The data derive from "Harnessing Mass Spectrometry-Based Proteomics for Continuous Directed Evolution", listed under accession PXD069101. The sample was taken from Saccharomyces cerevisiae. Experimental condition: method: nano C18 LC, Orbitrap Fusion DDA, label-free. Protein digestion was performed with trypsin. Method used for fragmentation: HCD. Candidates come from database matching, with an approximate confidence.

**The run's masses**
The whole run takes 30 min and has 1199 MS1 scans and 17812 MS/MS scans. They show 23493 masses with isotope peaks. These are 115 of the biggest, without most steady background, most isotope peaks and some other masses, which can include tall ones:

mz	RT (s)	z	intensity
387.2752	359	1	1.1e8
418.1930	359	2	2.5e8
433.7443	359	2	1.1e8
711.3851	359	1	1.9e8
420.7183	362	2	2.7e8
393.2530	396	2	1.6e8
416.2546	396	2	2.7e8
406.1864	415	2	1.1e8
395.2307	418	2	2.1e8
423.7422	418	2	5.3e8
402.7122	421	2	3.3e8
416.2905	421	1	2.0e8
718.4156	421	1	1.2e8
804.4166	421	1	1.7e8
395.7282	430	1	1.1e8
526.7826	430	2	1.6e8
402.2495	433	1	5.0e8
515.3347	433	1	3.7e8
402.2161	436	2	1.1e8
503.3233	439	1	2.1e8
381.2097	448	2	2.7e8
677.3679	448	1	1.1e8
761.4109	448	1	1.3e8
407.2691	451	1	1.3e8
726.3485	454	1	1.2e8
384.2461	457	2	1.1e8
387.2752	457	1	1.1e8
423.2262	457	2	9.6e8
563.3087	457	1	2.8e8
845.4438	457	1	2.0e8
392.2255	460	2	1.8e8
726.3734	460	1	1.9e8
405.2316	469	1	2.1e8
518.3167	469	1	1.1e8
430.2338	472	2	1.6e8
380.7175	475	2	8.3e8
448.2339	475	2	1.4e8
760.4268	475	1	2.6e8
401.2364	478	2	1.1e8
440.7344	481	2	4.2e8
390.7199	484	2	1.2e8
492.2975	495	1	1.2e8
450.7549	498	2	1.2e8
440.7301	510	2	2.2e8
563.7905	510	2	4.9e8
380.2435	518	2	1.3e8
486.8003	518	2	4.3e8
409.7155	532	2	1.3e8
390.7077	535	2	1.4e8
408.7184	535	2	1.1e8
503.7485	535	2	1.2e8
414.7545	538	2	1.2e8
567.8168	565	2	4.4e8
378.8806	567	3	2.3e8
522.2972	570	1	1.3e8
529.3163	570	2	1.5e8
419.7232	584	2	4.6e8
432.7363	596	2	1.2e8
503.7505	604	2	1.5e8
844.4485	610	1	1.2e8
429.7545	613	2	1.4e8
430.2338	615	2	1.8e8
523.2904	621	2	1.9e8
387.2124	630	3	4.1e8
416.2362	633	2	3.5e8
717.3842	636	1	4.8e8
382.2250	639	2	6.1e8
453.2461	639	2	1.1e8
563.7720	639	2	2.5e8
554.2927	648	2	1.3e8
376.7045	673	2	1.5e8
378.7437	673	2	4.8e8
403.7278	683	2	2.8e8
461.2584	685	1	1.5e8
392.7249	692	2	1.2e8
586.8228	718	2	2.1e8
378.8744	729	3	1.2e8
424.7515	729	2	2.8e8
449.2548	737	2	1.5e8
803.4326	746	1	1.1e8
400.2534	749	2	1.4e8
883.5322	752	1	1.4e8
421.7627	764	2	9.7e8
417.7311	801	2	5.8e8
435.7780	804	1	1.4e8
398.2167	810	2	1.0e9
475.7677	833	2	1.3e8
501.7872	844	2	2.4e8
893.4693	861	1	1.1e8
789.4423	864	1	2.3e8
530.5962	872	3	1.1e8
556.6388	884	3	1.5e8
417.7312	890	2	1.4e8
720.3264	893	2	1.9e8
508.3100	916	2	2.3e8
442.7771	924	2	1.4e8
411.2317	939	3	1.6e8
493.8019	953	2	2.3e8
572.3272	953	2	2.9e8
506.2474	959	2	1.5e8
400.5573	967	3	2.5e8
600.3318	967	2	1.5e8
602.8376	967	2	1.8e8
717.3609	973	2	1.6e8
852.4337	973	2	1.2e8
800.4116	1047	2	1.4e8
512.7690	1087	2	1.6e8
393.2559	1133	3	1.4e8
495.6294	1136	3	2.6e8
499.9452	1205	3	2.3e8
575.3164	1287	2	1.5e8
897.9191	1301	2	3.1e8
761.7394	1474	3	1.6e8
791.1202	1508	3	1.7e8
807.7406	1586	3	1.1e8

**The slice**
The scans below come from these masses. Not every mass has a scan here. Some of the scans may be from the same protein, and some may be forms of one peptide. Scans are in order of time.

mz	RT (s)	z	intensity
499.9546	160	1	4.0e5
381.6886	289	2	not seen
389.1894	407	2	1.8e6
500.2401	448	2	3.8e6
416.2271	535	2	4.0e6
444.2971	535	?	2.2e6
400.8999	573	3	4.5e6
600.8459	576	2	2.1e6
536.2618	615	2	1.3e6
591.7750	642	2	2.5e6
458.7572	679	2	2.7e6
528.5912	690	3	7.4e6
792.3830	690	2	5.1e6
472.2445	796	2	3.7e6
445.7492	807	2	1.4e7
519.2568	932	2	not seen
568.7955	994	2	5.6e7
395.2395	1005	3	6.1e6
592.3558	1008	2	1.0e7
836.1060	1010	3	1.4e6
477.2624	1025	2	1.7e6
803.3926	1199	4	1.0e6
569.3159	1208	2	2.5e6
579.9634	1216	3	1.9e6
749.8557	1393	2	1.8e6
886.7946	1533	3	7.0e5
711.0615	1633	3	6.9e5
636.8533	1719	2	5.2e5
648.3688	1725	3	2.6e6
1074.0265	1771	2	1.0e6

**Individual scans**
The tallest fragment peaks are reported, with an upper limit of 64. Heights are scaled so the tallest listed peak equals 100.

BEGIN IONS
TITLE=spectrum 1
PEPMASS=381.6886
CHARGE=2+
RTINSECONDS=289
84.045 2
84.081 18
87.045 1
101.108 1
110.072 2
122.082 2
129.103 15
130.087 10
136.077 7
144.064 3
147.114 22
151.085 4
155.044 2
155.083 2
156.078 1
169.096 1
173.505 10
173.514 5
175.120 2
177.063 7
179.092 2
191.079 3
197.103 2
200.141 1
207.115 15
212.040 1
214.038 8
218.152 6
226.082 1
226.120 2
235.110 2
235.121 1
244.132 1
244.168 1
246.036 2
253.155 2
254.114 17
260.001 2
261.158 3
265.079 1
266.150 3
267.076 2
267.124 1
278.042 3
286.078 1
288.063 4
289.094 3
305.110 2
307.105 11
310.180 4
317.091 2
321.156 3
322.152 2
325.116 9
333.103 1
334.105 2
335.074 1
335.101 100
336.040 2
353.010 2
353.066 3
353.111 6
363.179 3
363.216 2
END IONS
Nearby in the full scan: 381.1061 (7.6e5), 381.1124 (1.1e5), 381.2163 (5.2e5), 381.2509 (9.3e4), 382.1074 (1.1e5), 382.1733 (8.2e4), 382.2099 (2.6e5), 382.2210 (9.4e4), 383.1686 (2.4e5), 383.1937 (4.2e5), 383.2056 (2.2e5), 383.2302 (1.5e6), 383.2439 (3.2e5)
Ion assignments: y1 +K = 147.114, y2 +N = 261.158, y1-H2O = 129.103, y1-NH3 = 130.087, b3-H2O = 254.114, a3 = 244.132, immonium E-H2O = 84.045, immonium K-NH3 = 84.081, immonium K = 101.108
Rank 1: EAATENK
Assignment confidence: leaning
From: Homoserine dehydrogenase (HOM6, P31116), if the peptide is right

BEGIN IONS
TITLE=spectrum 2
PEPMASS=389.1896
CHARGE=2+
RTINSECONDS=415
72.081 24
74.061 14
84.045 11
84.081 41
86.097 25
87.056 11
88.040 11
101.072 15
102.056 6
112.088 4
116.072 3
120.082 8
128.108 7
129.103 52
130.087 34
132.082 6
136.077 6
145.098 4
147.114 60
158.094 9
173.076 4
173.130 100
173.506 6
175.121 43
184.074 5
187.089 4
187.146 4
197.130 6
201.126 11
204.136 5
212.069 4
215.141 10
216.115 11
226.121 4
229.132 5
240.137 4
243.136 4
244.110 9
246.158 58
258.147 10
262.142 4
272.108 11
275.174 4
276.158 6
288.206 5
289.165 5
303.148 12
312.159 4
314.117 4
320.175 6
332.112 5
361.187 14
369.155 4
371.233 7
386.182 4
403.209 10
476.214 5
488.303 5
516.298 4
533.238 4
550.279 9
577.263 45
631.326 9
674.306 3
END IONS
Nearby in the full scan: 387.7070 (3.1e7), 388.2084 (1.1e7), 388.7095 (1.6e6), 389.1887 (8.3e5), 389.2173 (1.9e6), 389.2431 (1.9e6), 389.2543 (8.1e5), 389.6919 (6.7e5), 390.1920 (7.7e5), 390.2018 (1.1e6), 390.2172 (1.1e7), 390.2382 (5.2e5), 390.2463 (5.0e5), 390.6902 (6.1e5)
Ion assignments: y1 +R = 175.121, y2 +A = 246.158, y3 +D = 361.187, y4 +D = 476.214, y5 +T = 577.263, b2 +TV = 201.126, y1-NH3 = 158.094, y2-NH3 = 229.132, a1 = 74.061, a2 = 173.130, int TDD = 332.112, immonium V = 72.081, immonium D = 88.040, immonium R-NH3 = 112.088
Rank 1: TVTDDAR
Assignment confidence: fairly confident
From: Large ribosomal subunit protein eL18B (RPL18B, P0CX50)

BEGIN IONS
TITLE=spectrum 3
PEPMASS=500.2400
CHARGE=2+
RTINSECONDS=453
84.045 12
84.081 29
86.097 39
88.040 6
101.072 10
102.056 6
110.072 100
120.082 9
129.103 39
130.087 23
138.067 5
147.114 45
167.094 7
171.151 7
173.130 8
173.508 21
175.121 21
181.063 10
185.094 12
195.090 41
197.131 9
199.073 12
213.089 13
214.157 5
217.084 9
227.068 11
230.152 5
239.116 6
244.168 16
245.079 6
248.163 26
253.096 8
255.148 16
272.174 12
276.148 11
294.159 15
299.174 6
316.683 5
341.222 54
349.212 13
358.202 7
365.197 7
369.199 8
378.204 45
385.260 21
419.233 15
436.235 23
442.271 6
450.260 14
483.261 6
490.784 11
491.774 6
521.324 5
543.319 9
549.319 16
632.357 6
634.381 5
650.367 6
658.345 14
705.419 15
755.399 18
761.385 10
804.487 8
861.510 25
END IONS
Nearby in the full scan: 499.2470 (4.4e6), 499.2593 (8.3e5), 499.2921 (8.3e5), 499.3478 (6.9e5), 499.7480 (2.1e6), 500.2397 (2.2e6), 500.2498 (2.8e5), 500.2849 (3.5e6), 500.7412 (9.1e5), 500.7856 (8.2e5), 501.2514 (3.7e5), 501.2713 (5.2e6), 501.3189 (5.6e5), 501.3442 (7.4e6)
Ion assignments: y1 +K = 147.114, y2 +P = 244.168, y3 +P = 341.222, y4 +T = 442.271, y5 +T = 543.319, y6 +D = 658.345, y7 +P = 755.399, y7++ = 378.204, b2 +ED = 245.079, y1-H2O = 129.103, y1-NH3 = 130.087, y7-H2O++ = 369.199, b2-H2O = 227.068, a1 = 102.056, a2 = 217.084, immonium E-H2O = 84.045, immonium K-NH3 = 84.081, immonium D = 88.040
Rank 1: EDPDTTPPK
Assignment confidence: confident
From: Argininosuccinate synthase (ARG1, P22768)

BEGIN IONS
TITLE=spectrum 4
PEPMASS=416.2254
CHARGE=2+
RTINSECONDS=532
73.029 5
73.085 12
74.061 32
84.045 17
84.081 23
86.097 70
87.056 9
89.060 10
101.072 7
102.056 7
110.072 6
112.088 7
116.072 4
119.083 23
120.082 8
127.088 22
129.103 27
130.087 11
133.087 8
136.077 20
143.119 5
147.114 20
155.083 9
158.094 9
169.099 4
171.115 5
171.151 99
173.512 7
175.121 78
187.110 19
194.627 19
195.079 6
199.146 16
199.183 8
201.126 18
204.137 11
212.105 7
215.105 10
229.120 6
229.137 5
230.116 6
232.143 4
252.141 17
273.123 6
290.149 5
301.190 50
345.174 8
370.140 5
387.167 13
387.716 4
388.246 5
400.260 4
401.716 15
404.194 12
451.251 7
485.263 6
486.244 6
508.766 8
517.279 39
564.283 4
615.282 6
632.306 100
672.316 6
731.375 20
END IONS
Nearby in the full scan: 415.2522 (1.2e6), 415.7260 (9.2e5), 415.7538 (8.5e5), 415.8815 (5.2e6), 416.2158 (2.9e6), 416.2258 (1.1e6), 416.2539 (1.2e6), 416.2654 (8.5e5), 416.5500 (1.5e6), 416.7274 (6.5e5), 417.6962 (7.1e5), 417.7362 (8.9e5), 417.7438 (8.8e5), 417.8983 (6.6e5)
Ion assignments: y1 +K = 147.114, y2 +G = 204.137, y3 +P = 301.190, y4 +V = 400.260, y7++ +PNY = 387.716, b2 +GP = 155.083, y1-H2O = 129.103, y1-NH3 = 130.087, y2-NH3 = 187.110, a2 = 127.088, immonium K-NH3 = 84.081, immonium N = 87.056, immonium Y = 136.077
Rank 1: GPNYVPGK
Assignment confidence: fairly confident
From: Elongation factor 2 (EFT1, P32324)
Looks chimeric with: VVDINDR [z=2] - y1 = 175.121, b2 = 199.146, y2 = 290.149, y3 = 404.194, y4 = 517.279, y5 = 632.306, y6 = 731.375

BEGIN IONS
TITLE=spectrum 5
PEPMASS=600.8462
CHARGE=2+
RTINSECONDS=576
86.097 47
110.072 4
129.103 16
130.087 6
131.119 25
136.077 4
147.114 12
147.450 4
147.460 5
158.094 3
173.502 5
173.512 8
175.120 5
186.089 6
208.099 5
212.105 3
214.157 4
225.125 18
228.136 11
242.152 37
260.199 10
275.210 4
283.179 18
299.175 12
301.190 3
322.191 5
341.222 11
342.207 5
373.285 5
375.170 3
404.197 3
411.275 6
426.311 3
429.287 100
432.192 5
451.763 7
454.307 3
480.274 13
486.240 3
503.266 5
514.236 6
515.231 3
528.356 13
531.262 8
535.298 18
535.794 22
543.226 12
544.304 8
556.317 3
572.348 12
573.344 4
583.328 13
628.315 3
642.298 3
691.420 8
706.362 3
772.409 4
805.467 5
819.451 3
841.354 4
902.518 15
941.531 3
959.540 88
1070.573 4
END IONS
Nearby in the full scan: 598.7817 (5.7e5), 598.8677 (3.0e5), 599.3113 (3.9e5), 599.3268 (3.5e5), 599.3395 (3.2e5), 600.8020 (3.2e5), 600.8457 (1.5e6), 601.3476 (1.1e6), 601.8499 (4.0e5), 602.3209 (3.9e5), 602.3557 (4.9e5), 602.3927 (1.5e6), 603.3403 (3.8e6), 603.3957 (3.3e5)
Ion assignments: y1 +K = 147.114, y2 +K = 275.210, y4 +PG = 429.287, y5 +V = 528.356, y6 +Y = 691.420, y7 +N = 805.467, y8 +P = 902.518, y8++ = 451.763, y9 +G = 959.540, y9++ = 480.274, y10++ +Q = 544.304, b2 +IQ = 242.152, b3 +G = 299.175, b7 = 772.409, y1-H2O = 129.103, y1-NH3 = 130.087, y4-H2O = 411.275, y10-NH3 = 1070.573, y10-NH3++ = 535.794, b2-NH3 = 225.125, a2 = 214.157, int QG-CO = 158.094, int QG = 186.089, int PN = 212.105, int PGK = 283.179, int PNY = 375.170, int GPNY = 432.192, int PNYVPG = 628.315, immonium L/I = 86.097, immonium Y = 136.077
Rank 1: IQGPNYVPGKK
Assignment confidence: confident
From: Elongation factor 2 (EFT1, P32324)

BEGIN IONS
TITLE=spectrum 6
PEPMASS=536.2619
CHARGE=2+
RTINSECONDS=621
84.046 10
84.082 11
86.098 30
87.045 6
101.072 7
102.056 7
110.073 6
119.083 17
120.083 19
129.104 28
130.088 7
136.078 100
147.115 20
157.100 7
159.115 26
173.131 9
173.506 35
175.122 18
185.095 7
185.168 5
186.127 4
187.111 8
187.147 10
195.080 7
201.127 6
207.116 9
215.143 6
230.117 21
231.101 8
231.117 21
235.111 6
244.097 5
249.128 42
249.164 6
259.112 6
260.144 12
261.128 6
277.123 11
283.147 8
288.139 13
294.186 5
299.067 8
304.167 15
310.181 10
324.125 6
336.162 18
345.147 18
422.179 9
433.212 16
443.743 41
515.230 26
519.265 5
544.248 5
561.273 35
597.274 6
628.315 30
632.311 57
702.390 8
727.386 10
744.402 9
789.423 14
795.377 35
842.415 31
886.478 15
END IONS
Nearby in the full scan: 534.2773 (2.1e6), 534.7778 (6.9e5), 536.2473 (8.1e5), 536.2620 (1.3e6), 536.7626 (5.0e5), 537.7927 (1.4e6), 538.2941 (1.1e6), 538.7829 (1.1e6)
Ion assignments: -
Rank 1: no reliable match

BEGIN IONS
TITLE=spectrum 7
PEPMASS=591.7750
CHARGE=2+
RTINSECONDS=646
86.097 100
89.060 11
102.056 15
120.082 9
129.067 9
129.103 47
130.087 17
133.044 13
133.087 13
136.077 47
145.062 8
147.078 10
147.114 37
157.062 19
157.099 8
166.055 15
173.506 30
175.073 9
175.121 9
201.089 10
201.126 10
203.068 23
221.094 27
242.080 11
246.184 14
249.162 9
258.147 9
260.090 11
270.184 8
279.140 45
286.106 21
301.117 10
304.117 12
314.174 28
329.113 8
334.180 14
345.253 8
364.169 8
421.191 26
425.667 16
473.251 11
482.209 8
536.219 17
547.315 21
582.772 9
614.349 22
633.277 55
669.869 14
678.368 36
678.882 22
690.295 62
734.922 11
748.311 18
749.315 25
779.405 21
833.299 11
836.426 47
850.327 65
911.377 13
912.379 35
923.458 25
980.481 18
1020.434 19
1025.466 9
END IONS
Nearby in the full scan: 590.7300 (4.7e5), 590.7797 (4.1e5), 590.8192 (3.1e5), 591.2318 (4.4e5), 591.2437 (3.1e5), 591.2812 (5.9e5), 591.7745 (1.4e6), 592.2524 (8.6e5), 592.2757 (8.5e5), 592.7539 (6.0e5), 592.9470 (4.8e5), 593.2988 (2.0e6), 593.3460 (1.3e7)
Ion assignments: y1 +K = 147.114, y2 +V = 246.184, y3 +V = 345.253, y5 +SD = 547.315, y7 +TM = 779.405, y8 +G = 836.426, y9 +S = 923.458, y10 +G = 980.481, b2 +SN(deam) = 203.068, b3 +G = 260.090, y1-H2O = 129.103, y1-NH3 = 130.087, b3-H2O = 242.080, b4-H2O = 329.113, a2 = 175.073, p-H2O++ = 582.772, int DVV = 314.174
Rank 1: SN(deam)GSGTMSDVVK
Assignment confidence: confident
From: Cerevisin (PRB1, P09232)

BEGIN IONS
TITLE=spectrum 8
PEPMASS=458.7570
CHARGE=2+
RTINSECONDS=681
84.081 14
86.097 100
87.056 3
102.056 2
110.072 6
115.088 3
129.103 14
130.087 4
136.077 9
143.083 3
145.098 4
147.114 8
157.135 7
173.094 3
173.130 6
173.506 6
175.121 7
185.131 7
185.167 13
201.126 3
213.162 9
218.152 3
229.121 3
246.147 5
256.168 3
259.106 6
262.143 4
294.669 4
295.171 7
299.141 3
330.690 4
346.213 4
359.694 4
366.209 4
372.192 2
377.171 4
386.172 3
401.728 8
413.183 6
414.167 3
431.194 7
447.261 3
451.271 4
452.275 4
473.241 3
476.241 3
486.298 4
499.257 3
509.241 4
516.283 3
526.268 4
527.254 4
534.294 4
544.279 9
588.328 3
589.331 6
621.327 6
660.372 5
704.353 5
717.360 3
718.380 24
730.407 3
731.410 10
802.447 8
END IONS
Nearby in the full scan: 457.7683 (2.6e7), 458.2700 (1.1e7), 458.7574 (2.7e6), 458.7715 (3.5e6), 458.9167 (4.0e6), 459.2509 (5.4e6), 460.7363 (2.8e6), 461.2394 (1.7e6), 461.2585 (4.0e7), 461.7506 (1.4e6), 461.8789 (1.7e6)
Ion assignments: y1 +K = 147.114, y2 +D = 262.143, y3 +D = 377.171, y4 +V = 476.241, y6 +EV = 704.353, b2 +VL = 213.162, y1-H2O = 129.103, y1-NH3 = 130.087, a2 = 185.167, immonium K-NH3 = 84.081, immonium L/I = 86.097, immonium E = 102.056
Rank 1: VLEVVDDK
Assignment confidence: leaning
From: Pyruvate kinase 1 (CDC19, P00549), if the peptide is right

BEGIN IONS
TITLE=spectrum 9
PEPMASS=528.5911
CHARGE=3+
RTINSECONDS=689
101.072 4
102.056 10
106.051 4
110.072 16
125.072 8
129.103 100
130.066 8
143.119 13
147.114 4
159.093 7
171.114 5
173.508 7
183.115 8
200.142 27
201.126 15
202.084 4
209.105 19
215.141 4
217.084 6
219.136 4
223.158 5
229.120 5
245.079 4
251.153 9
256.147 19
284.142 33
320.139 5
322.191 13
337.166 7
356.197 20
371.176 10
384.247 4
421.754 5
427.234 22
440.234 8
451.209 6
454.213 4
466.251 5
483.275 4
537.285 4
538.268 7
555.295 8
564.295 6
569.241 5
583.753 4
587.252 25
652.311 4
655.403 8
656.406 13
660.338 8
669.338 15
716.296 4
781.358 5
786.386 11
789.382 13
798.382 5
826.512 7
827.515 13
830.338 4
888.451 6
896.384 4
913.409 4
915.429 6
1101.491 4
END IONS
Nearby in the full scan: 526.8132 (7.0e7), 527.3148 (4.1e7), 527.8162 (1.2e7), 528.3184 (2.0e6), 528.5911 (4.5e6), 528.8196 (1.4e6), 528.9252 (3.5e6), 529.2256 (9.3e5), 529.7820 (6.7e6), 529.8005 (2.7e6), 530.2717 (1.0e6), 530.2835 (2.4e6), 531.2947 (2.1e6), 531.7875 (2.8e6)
Ion assignments: y1 +S = 106.051, y2 +I = 219.136, y3 +H = 356.197, y4 +A = 427.234, y5 +Q = 555.295, y6 +N = 669.338, y7 +E = 798.382, y8 +D = 913.409, y10 +ST = 1101.491, b2 +AK = 200.142, b4 +PW = 483.275, b7 +STD = 786.386, b8 +E = 915.429, y2-H2O = 201.126, y5-H2O = 537.285, y5-NH3 = 538.268, y6-NH3 = 652.311, y7-NH3 = 781.358, y8-NH3 = 896.384, b2-NH3 = 183.115, b4-NH3 = 466.251, int AHI = 322.191, int QAH = 337.166, int PWS = 371.176, int NQAH = 451.209, int PWSTD = 587.252, int PWSTDE = 716.296, immonium Q = 101.072, immonium E = 102.056, immonium H = 110.072, immonium W = 159.093
Rank 1: AKPWSTDENQAHIS
Assignment confidence: confident
From: Argininosuccinate synthase (ARG1, P22768)

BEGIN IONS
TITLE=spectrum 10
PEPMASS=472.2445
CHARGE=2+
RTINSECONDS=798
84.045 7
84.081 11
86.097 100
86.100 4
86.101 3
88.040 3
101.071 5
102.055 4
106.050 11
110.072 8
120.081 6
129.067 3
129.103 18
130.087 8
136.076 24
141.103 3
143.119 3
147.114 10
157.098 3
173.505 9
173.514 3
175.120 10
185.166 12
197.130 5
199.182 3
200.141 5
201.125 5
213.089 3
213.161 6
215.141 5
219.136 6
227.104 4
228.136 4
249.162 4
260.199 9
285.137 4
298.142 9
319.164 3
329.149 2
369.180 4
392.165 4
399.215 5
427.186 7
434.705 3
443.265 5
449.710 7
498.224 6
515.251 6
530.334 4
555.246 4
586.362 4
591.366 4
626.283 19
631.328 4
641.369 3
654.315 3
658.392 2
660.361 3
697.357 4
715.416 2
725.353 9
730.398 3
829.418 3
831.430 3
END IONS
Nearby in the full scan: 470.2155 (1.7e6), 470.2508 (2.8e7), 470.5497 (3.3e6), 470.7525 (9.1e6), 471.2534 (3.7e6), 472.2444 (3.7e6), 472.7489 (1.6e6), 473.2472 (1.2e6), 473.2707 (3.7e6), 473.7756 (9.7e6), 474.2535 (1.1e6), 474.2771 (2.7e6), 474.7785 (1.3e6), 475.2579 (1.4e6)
Ion assignments: y1 +S = 106.050, y2 +L = 219.136, b3 +APE = 298.142, b4 +A = 369.180, b5 +E = 498.224, b6 +Q = 626.283, b7 +V = 725.353, y1-H2O = 88.040, y2-H2O = 201.125, a2 = 141.103, a7 = 697.357, int AEQ = 329.149, int PEAE = 427.186, int PEAEQ = 555.246, int PEAEQV = 654.315, immonium E-H2O = 84.045, immonium L/I = 86.097, immonium Q = 101.071, immonium E = 102.055
Rank 1: APEAEQVLS
Assignment confidence: confident
From: Large ribosomal subunit protein eL13B (RPL13B, P40212) (or a close relative)

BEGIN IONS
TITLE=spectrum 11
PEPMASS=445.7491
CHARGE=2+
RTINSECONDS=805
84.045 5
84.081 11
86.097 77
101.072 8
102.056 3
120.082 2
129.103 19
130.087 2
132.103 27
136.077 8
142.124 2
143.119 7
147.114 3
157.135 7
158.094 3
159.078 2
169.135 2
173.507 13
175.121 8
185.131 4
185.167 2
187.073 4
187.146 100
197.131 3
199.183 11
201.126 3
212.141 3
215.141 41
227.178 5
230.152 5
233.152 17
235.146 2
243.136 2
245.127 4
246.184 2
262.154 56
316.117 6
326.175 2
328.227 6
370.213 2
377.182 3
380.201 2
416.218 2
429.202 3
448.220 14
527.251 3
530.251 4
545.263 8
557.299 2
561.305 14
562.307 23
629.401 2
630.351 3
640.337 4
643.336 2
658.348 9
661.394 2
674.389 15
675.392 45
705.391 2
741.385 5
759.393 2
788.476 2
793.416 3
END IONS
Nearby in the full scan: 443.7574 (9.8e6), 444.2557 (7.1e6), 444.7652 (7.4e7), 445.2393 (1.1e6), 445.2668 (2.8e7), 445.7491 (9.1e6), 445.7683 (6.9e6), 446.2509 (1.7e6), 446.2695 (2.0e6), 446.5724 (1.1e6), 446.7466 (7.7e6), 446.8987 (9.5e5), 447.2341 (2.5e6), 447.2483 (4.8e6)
Ion assignments: y1 +L = 132.103, y2 +T = 233.152, b2 +TK = 230.152, b4 +GE = 416.218, b5 +E = 545.263, b6 +L = 658.348, b7 +T = 759.393, b7++ = 380.201, y2-H2O = 215.141, y3-H2O = 328.227, y6-H2O = 643.336, b2-H2O = 212.141, b5-H2O = 527.251, b6-H2O = 640.337, b7-H2O = 741.385, a6 = 630.351, int GEE = 316.117, int GEEL = 429.202, immonium E-H2O = 84.045, immonium K-NH3 = 84.081, immonium L/I = 86.097, immonium E = 102.056
Rank 1: TKGEELTL
Assignment confidence: confident
From: Argininosuccinate synthase (ARG1, P22768)

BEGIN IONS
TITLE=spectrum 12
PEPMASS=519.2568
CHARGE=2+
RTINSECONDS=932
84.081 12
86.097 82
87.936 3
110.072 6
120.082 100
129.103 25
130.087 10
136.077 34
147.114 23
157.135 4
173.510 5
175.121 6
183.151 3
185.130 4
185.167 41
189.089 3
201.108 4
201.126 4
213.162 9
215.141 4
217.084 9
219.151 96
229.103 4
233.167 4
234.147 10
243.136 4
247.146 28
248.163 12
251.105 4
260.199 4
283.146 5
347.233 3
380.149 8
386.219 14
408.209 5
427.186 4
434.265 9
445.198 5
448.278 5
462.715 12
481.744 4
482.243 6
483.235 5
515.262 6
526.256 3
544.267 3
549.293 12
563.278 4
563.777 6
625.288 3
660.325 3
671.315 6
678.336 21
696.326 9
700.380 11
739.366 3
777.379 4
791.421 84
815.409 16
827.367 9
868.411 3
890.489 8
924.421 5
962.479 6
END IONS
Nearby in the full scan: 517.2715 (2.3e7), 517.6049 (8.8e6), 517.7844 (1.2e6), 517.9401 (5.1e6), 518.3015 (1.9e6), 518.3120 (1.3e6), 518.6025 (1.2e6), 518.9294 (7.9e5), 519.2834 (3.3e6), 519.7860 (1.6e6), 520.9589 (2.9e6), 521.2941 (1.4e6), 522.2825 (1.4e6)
Ion assignments: y1 +K = 147.114, y2 +S = 234.147, y5 +FED = 625.288, y6 +A = 696.326, y7 +M = 827.367, y8 +P = 924.421, y8++ = 462.715, y1-H2O = 129.103, y1-NH3 = 130.087, a2 = 183.151, immonium K-NH3 = 84.081, immonium L/I = 86.097, immonium F = 120.082
Rank 1: LPMAFEDSK
Assignment confidence: confident
From: Urea amidolyase (DUR1,2, P32528)
Looks chimeric with: FVLEDSVTK [z=2] - b2 = 247.146, y2 = 248.163, y3 = 347.233, y4 = 434.265, y5 = 549.293, y6 = 678.336, y7 = 791.421, y8 = 890.489

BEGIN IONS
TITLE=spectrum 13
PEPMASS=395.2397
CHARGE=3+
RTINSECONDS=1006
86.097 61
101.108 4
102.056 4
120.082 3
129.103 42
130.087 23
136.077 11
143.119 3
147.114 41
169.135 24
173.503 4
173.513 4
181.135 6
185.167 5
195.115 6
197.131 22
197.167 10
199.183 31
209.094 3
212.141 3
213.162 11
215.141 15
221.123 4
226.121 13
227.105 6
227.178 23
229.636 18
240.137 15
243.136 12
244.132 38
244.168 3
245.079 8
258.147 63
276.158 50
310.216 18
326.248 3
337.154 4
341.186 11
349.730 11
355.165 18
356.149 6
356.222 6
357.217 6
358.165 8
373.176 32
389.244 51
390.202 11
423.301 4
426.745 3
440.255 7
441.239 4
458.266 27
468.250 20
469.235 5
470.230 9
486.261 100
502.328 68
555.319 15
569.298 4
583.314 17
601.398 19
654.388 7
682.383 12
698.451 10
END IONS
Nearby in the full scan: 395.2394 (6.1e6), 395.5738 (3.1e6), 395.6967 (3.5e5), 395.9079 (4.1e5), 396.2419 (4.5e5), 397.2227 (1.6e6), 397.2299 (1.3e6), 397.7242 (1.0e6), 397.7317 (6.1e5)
Ion assignments: y1 +K = 147.114, y2 +E = 276.158, y3 +L = 389.244, y4 +L = 502.328, y5 +V = 601.398, y6 +P = 698.451, y6++ = 349.730, b2 +KD = 244.132, b3 +E = 373.176, b4 +I = 486.261, b5 +P = 583.314, b6 +V = 682.383, y1-H2O = 129.103, y1-NH3 = 130.087, y2-H2O = 258.147, b2-H2O = 226.121, b2-NH3 = 227.105, b3-H2O = 355.165, b3-NH3 = 356.149, b4-H2O = 468.250, b4-NH3 = 469.235, a1 = 101.108, a4 = 458.266, a5 = 555.319, a6 = 654.388, int PV-CO = 169.135, int VL-CO = 185.167, int PV = 197.131, int LL-CO = 199.183, int VL = 213.162, int EI-CO = 215.141, int LL = 227.178, int EI = 243.136, int DE = 245.079, int IPV = 310.216, int VLL = 326.248, int LLE = 356.222, int DEI = 358.165, int IPVL = 423.301, immonium L/I = 86.097, immonium E = 102.056
Rank 1: KDEIPVLLEK
Assignment confidence: confident
From: Elongation factor 2 (EFT1, P32324)

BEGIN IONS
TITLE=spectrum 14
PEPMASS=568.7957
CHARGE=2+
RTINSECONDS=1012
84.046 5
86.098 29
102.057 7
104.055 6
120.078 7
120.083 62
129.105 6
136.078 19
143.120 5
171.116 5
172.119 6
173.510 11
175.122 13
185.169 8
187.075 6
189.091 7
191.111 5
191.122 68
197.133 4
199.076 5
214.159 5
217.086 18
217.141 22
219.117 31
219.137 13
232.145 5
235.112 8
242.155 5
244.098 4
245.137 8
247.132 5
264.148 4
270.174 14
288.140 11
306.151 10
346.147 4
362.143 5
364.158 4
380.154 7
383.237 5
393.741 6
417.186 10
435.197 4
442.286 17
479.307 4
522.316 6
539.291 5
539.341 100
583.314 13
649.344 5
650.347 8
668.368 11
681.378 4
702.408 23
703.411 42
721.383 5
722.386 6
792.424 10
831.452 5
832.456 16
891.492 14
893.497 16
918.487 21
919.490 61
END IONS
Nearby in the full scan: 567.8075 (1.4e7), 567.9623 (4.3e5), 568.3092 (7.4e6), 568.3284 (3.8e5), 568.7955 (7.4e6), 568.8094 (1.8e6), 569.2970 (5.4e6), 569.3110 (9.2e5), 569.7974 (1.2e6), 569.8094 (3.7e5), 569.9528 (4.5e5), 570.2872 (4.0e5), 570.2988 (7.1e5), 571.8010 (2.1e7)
Ion assignments: -
Rank 1: unidentified

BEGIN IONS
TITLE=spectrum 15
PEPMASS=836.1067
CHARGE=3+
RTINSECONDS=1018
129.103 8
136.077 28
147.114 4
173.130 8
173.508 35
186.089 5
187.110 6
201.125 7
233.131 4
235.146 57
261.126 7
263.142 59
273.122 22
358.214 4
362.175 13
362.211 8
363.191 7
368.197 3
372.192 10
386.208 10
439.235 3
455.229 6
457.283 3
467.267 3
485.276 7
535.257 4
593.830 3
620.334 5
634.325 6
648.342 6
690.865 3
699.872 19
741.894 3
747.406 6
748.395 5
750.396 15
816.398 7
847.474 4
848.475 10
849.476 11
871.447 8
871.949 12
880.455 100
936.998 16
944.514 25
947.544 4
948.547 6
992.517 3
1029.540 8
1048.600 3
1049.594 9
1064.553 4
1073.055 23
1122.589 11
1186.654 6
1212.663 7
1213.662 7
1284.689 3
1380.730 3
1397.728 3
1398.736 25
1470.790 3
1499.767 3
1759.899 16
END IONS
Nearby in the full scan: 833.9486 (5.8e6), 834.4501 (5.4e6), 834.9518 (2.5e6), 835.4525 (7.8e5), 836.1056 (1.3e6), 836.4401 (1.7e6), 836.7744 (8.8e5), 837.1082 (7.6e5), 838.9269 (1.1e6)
Ion assignments: y1 +K = 147.114, y3 +SE = 363.191, y6 +GSI = 620.334, y7 +Q = 748.395, y9 +PV = 944.514, y11 +NK = 1186.654, y11++ = 593.830, y13 +PD = 1398.736, y13++ = 699.872, y14++ +T = 750.396, y16 +PY = 1759.899, y16++ = 880.455, y17++ +I = 936.998, y19++ +GQ = 1029.540, y20++ +S = 1073.055, y21++ +V = 1122.589, b2 +VY = 263.142, b3 +V = 362.211, b6 +SGQ = 634.325, b7 +I = 747.406, y1-H2O = 129.103, y13-H2O = 1380.730, y13-H2O++ = 690.865, y16-NH3++ = 871.949, y18-NH3++ = 992.517, b16-NH3++ = 871.447, a2 = 235.146, int SI-CO = 173.130, int GQ = 186.089, int VS = 187.110, int SI = 201.125, int PY-CO = 233.131, int PY = 261.126, int SGQ = 273.122, int PYT = 362.175, int VSGQ = 372.192, int SGQI = 386.208, int PDNK = 455.229, immonium Y = 136.077
Rank 1: VYVSGQIPYTPDNKPVQGSISEK
Assignment confidence: confident
From: Protein MMF1, mitochondrial (MMF1, P40185)

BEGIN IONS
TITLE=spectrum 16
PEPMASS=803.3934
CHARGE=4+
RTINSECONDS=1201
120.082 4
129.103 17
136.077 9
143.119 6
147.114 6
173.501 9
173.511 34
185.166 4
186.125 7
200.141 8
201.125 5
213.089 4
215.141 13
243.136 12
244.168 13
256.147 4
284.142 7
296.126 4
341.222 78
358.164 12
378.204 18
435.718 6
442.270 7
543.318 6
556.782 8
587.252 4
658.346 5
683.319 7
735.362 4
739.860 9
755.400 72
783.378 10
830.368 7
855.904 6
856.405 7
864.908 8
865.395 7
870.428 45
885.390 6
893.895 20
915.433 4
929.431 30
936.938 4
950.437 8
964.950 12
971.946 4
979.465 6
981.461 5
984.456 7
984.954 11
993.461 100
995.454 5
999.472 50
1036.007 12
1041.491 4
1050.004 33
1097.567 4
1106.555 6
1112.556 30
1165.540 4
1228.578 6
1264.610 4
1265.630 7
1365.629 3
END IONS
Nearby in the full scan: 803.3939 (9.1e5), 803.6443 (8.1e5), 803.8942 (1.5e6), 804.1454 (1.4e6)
Against scan 3, the neutral mass is about 2211.08 Da heavier. Recurring here: that scan's y1, y2, y3, y4, y5, y6, y7 and y7++.
Ion assignments: y1 +K = 147.114, y2 +P = 244.168, y3 +P = 341.222, y4 +T = 442.270, y5 +T = 543.318, y6 +D = 658.346, y7 +P = 755.400, y7++ = 378.204, y8 +D = 870.428, y8++ = 435.718, y9 +E = 999.472, y10 +L = 1112.556, y10++ = 556.782, b2 +AK = 200.141, b8 = 915.433, b11 +NQA = 1228.578, b12 +H = 1365.629, b12++ = 683.319, b13++ +I = 739.860, b14++ +S = 783.378, b15++ +Y = 864.908, b16++ +E = 929.431, b17++ +A = 964.950, b18++ +G = 993.461, b19++ +I = 1050.004, b20++ +L = 1106.555, y1-H2O = 129.103, y9-H2O = 981.461, y12-NH3 = 1265.630, b15-H2O++ = 855.904, b15-NH3++ = 856.405, b18-H2O++ = 984.456, b18-NH3++ = 984.954, b19-NH3++ = 1041.491, int IS = 201.125, int DP = 213.089, int LE-CO = 215.141, int LE = 243.136, int PW-CO = 256.147, int PW = 284.142, int LED = 358.164, int PWSTD = 587.252, immonium Y = 136.077
Rank 1: AKPWSTDENQAHISYEAGILEDPDTTPPK
Assignment confidence: confident
From: Argininosuccinate synthase (ARG1, P22768)

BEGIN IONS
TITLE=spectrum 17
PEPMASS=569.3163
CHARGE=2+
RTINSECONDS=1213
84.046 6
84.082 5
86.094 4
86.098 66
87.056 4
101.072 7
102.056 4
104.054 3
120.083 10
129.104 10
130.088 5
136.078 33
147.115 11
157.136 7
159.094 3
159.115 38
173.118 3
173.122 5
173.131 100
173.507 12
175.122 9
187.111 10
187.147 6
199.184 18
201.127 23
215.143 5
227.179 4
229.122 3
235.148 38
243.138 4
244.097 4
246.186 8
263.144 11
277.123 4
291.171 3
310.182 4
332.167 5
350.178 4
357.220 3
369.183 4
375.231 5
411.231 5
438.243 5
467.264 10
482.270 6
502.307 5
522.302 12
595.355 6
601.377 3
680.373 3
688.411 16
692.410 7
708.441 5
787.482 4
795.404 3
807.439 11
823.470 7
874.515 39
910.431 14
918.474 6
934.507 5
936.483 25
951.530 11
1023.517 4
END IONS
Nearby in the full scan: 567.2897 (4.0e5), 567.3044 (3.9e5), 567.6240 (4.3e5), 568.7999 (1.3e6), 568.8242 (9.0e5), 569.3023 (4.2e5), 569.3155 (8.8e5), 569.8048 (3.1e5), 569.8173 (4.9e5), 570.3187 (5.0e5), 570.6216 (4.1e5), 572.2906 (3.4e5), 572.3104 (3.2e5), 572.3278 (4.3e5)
Ion assignments: y1 +K = 147.115, y2 +Y = 310.182, y3 +T = 411.231, y4 +A = 482.270, y5 +L = 595.355, y6 +I = 708.441, y7 +D = 823.470, y8 +Q = 951.530, b2 +SV = 187.111, y1-H2O = 129.104, y1-NH3 = 130.088, y8-NH3 = 934.507, y8-H2O++ = 467.264, a2 = 159.115, immonium Q-NH3 = 84.046, immonium K-NH3 = 84.082, immonium L/I = 86.098, immonium Q = 101.072, immonium Y = 136.078
Rank 1: SVQDILATYK
Assignment confidence: confident
From: Protein transport protein SEC24 (SEC24, P40482)

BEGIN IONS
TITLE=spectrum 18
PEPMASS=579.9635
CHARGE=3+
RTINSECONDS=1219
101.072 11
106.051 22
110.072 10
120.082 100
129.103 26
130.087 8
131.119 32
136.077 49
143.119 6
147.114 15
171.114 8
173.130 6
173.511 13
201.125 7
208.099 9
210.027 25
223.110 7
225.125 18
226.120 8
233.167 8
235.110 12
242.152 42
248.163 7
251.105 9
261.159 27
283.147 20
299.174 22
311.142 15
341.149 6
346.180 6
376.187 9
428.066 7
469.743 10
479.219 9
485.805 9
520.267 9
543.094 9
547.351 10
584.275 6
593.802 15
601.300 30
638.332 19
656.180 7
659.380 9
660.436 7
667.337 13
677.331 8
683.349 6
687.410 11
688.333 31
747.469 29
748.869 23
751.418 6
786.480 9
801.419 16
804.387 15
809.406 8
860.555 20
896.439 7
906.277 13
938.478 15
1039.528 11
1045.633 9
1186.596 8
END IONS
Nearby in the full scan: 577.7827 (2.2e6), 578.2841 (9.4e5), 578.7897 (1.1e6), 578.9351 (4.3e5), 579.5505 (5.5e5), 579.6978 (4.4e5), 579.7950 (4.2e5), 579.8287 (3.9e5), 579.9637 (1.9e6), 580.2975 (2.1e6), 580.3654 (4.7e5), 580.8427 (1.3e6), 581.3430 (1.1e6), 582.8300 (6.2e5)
Ion assignments: y1 +K = 147.114, y2 +N = 261.159, y3 +D = 376.187, y5 +PQ = 601.300, y6 +S = 688.333, y7 +L = 801.419, y8 +H = 938.478, y8++ = 469.743, y9 +T = 1039.528, y9++ = 520.267, y10 +F = 1186.596, y10++ = 593.802, y11++ +F = 667.337, y12++ +Y = 748.869, b2 +LQ = 242.152, y1-H2O = 129.103, y1-NH3 = 130.087, y5-NH3 = 584.275, y13-NH3++ = 804.387, b2-NH3 = 225.125, int LS-CO = 173.130, int LS = 201.125, int PQ = 226.120, int YF-CO = 283.147, int YF = 311.142, int PQD = 341.149, immonium Q = 101.072, immonium H = 110.072, immonium F = 120.082, immonium Y = 136.077
Rank 1: LQYFFTHLSPQDNK
Assignment confidence: confident
From: Protein kinase MCK1 (MCK1, P21965)

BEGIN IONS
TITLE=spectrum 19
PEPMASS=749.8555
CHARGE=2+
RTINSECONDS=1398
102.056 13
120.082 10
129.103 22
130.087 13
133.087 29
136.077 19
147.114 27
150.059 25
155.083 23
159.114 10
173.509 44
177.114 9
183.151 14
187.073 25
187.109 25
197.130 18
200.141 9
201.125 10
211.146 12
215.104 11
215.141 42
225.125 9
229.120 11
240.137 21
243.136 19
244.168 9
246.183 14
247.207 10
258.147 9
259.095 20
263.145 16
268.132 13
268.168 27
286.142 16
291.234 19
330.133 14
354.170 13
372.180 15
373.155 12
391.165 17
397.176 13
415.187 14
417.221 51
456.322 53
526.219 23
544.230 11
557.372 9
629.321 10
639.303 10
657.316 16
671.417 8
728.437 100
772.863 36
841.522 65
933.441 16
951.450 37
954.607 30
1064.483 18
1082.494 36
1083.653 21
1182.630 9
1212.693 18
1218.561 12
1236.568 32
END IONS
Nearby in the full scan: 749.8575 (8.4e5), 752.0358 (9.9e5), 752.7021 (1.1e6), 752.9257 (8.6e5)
Ion assignments: y1 +M = 150.059, y2 +L = 263.145, y4 +PG = 417.221, b2 +EI = 243.136, b3 +E = 372.180, b8 = 951.450, b9 +M = 1082.494, b11 +PG = 1236.568, b2-H2O = 225.125, b3-H2O = 354.170, b8-H2O = 933.441, b9-H2O = 1064.483, b11-H2O = 1218.561, a1 = 102.056, a2 = 215.141, int PGL = 268.168
Rank 1: EIELAEHEMPGLM
Assignment confidence: confident
From: Adenosylhomocysteinase (SAH1, P39954)

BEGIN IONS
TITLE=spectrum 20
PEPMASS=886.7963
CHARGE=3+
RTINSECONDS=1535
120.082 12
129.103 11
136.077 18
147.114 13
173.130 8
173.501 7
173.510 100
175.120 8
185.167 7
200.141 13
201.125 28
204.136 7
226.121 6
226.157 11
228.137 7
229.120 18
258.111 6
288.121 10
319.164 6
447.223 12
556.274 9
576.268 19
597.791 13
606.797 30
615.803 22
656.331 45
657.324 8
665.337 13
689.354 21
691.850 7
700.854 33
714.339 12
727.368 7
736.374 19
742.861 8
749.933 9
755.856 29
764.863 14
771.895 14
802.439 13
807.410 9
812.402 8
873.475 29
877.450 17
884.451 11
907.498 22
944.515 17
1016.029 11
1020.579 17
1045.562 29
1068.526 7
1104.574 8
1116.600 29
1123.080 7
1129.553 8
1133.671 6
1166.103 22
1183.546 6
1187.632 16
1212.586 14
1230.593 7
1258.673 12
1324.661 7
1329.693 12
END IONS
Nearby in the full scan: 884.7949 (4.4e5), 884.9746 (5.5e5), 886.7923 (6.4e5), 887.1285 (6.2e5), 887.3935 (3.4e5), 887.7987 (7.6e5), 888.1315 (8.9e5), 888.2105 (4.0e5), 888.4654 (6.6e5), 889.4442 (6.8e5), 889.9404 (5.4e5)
Ion assignments: y1 +K = 147.114, y2 +G = 204.136, y3 +D = 319.164, y4 +Q = 447.223, y5 +E = 576.268, y6 +L = 689.354, y7 +I = 802.439, y8 +A = 873.475, y9 +A = 944.515, y10 +T = 1045.562, y11 +A = 1116.600, y12 +A = 1187.632, y13 +A = 1258.673, b3 +DAT = 288.121, b11 = 1129.553, b12 +T = 1230.593, b12++ = 615.803, b13++ +V = 665.337, b14++ +A = 700.854, b15++ +A = 736.374, b16++ +A = 771.895, b17++ +A = 807.410, y1-H2O = 129.103, y21-H2O++ = 1016.029, b11-H2O++ = 556.274, b12-H2O = 1212.586, b12-H2O++ = 606.797, b13-H2O++ = 656.331, b14-H2O++ = 691.850, b15-H2O++ = 727.368, b19-H2O++ = 884.451, p++ = 1329.693, int TV-CO = 173.130, int TV = 201.125, int PK = 226.157, int EQ = 258.111
Rank 1: DATPKPTSTTETVAAAATAAILEQDGK
Assignment confidence: confident
From: Pyruvate kinase 2 (PYK2, P52489)

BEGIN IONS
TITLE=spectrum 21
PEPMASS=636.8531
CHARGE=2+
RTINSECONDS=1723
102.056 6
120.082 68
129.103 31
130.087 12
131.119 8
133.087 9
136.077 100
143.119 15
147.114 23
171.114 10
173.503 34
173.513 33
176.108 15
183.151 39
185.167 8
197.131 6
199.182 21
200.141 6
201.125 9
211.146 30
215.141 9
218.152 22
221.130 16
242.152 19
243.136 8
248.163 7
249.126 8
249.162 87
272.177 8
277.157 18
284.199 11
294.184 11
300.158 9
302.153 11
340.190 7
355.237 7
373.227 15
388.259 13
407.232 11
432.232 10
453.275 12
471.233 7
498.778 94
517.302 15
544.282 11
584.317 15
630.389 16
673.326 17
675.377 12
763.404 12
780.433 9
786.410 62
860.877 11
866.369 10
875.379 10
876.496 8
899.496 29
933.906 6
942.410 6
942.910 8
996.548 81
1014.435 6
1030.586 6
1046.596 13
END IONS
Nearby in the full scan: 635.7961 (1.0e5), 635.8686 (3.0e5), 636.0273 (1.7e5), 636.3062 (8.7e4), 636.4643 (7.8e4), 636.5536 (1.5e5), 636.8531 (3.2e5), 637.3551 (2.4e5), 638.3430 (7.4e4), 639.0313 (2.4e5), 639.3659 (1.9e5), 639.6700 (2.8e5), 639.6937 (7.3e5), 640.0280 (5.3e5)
Ion assignments: y1 +K = 147.114, y2 +F = 294.184, y4 +SY = 544.282, y5 +E = 673.326, y6 +L = 786.410, y7 +L = 899.496, y8 +P = 996.548, y8++ = 498.778, b2 +YL = 277.157, y1-H2O = 129.103, y1-NH3 = 130.087, a2 = 249.162, int LP-CO = 183.151, int LP = 211.146, int LE-CO = 215.141, int LE = 243.136, int PLLE = 453.275, immonium E = 102.056, immonium F = 120.082, immonium Y = 136.077
Rank 1: YLPLLESYFK
Assignment confidence: confident
From: Protein TMA108 (TMA108, P40462)

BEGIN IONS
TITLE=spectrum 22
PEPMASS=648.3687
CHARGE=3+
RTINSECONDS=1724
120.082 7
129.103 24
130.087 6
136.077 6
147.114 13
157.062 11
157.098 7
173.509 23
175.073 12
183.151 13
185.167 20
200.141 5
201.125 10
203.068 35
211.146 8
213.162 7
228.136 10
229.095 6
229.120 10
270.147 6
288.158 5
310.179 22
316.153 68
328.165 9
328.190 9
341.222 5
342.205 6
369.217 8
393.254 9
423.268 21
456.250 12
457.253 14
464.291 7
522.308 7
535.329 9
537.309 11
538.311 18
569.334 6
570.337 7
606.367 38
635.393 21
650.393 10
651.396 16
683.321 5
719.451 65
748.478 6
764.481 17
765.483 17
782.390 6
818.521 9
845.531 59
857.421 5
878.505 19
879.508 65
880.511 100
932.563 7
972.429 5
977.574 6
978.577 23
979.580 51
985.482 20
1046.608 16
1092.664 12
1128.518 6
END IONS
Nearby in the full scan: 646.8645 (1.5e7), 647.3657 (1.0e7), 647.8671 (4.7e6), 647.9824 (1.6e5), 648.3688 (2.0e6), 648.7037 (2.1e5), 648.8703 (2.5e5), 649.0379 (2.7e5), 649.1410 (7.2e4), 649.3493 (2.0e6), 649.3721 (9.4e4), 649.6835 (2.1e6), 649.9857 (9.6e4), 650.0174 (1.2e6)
Ion assignments: y4 = 522.308, y5 +I = 635.393, y6 +I = 748.478, y7 +P = 845.531, y7++ = 423.268, b8 = 857.421, b10 +AG = 985.482, y10-NH3++ = 535.329, b6-H2O = 683.321, b7-H2O = 782.390, immonium F = 120.082, immonium Y = 136.077
Rank 1: VYHEATVGAGLPIISFLR
Assignment confidence: fairly confident
From: Homoserine dehydrogenase (HOM6, P31116)

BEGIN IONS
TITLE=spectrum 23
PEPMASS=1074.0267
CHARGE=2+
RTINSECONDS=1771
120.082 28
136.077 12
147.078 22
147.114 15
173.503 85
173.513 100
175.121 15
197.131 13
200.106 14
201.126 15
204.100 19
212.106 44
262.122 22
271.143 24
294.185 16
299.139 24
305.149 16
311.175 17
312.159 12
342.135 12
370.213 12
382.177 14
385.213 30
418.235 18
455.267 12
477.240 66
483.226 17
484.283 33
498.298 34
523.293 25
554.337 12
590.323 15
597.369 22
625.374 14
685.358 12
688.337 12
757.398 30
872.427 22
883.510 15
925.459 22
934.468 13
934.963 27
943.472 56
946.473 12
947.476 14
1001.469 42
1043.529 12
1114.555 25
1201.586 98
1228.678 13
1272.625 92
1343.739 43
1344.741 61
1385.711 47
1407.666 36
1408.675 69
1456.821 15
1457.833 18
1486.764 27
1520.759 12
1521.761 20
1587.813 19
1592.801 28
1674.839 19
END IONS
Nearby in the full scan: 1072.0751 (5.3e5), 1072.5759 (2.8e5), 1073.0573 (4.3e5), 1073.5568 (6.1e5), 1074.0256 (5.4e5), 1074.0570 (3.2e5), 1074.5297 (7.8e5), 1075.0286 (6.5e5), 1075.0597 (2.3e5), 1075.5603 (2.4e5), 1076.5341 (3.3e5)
Ion assignments: y1 +K = 147.114, y2 +F = 294.185, y4 +TQ = 523.293, y6 +SF = 757.398, y7 +D = 872.427, y8 +E = 1001.469, y9 +I = 1114.555, y10 +S = 1201.586, y11 +A = 1272.625, y12 +L = 1385.711, y13 +T = 1486.764, y14 +T = 1587.813, y15 +S = 1674.839, y17++ +PN = 943.472, b2 +FN = 262.122, b9 = 946.473, y17-H2O++ = 934.468, y17-NH3++ = 934.963, int PNS = 299.139, immonium F = 120.082, b9 M+1 = 947.476
Rank 1: FNPNSTTLASIEDSFTQFK
Assignment confidence: confident
From: Protein TMA108 (TMA108, P40462)

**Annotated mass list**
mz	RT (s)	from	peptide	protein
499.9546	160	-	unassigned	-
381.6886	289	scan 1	EAATENK (uncertain)	HOM6, if the peptide is right
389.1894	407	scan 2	TVTDDAR	RPL18B
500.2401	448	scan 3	EDPDTTPPK	ARG1
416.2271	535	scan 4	GPNYVPGK	EFT1
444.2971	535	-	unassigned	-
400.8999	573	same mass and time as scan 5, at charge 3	IQGPNYVPGKK	EFT1
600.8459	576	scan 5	IQGPNYVPGKK	EFT1
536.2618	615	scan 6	unassigned	-
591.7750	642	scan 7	SN(deam)GSGTMSDVVK	PRB1
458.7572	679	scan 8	VLEVVDDK (uncertain)	CDC19, if the peptide is right
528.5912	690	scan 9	AKPWSTDENQAHIS	ARG1
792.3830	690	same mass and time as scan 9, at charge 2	AKPWSTDENQAHIS	ARG1
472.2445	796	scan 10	APEAEQVLS	RPL13B (or a close relative)
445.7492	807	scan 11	TKGEELTL	ARG1
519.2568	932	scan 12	LPMAFEDSK	DUR1,2
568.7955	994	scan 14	unassigned	-
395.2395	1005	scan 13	KDEIPVLLEK	EFT1
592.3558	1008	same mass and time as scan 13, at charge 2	KDEIPVLLEK	EFT1
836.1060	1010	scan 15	VYVSGQIPYTPDNKPVQGSISEK	MMF1
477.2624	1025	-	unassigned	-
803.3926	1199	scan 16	AKPWSTDENQAHISYEAGILEDPDTTPPK	ARG1
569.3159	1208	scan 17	SVQDILATYK	SEC24
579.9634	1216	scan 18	LQYFFTHLSPQDNK	MCK1
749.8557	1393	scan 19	EIELAEHEMPGLM	SAH1
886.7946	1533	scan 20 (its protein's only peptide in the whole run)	DATPKPTSTTETVAAAATAAILEQDGK	PYK2 (rests on one peptide)
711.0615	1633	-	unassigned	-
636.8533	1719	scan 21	YLPLLESYFK	TMA108
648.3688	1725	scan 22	VYHEATVGAGLPIISFLR	HOM6
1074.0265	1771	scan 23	FNPNSTTLASIEDSFTQFK	TMA108

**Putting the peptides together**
- Scans 3, 9, 11 and 16: 4 peptides of Argininosuccinate synthase (ARG1, P22768). These scans cover residues 175-203 and 413-420 of its 420 residues.
- Scans 4, 5 and 13: 3 peptides of Elongation factor 2 (EFT1, P32324). These scans cover residues 293-302 and 413-423 of its 842 residues.
- Scans 21 and 23: 2 peptides of Protein TMA108 (TMA108, P40462). These scans cover residues 42-60 and 265-274 of its 946 residues.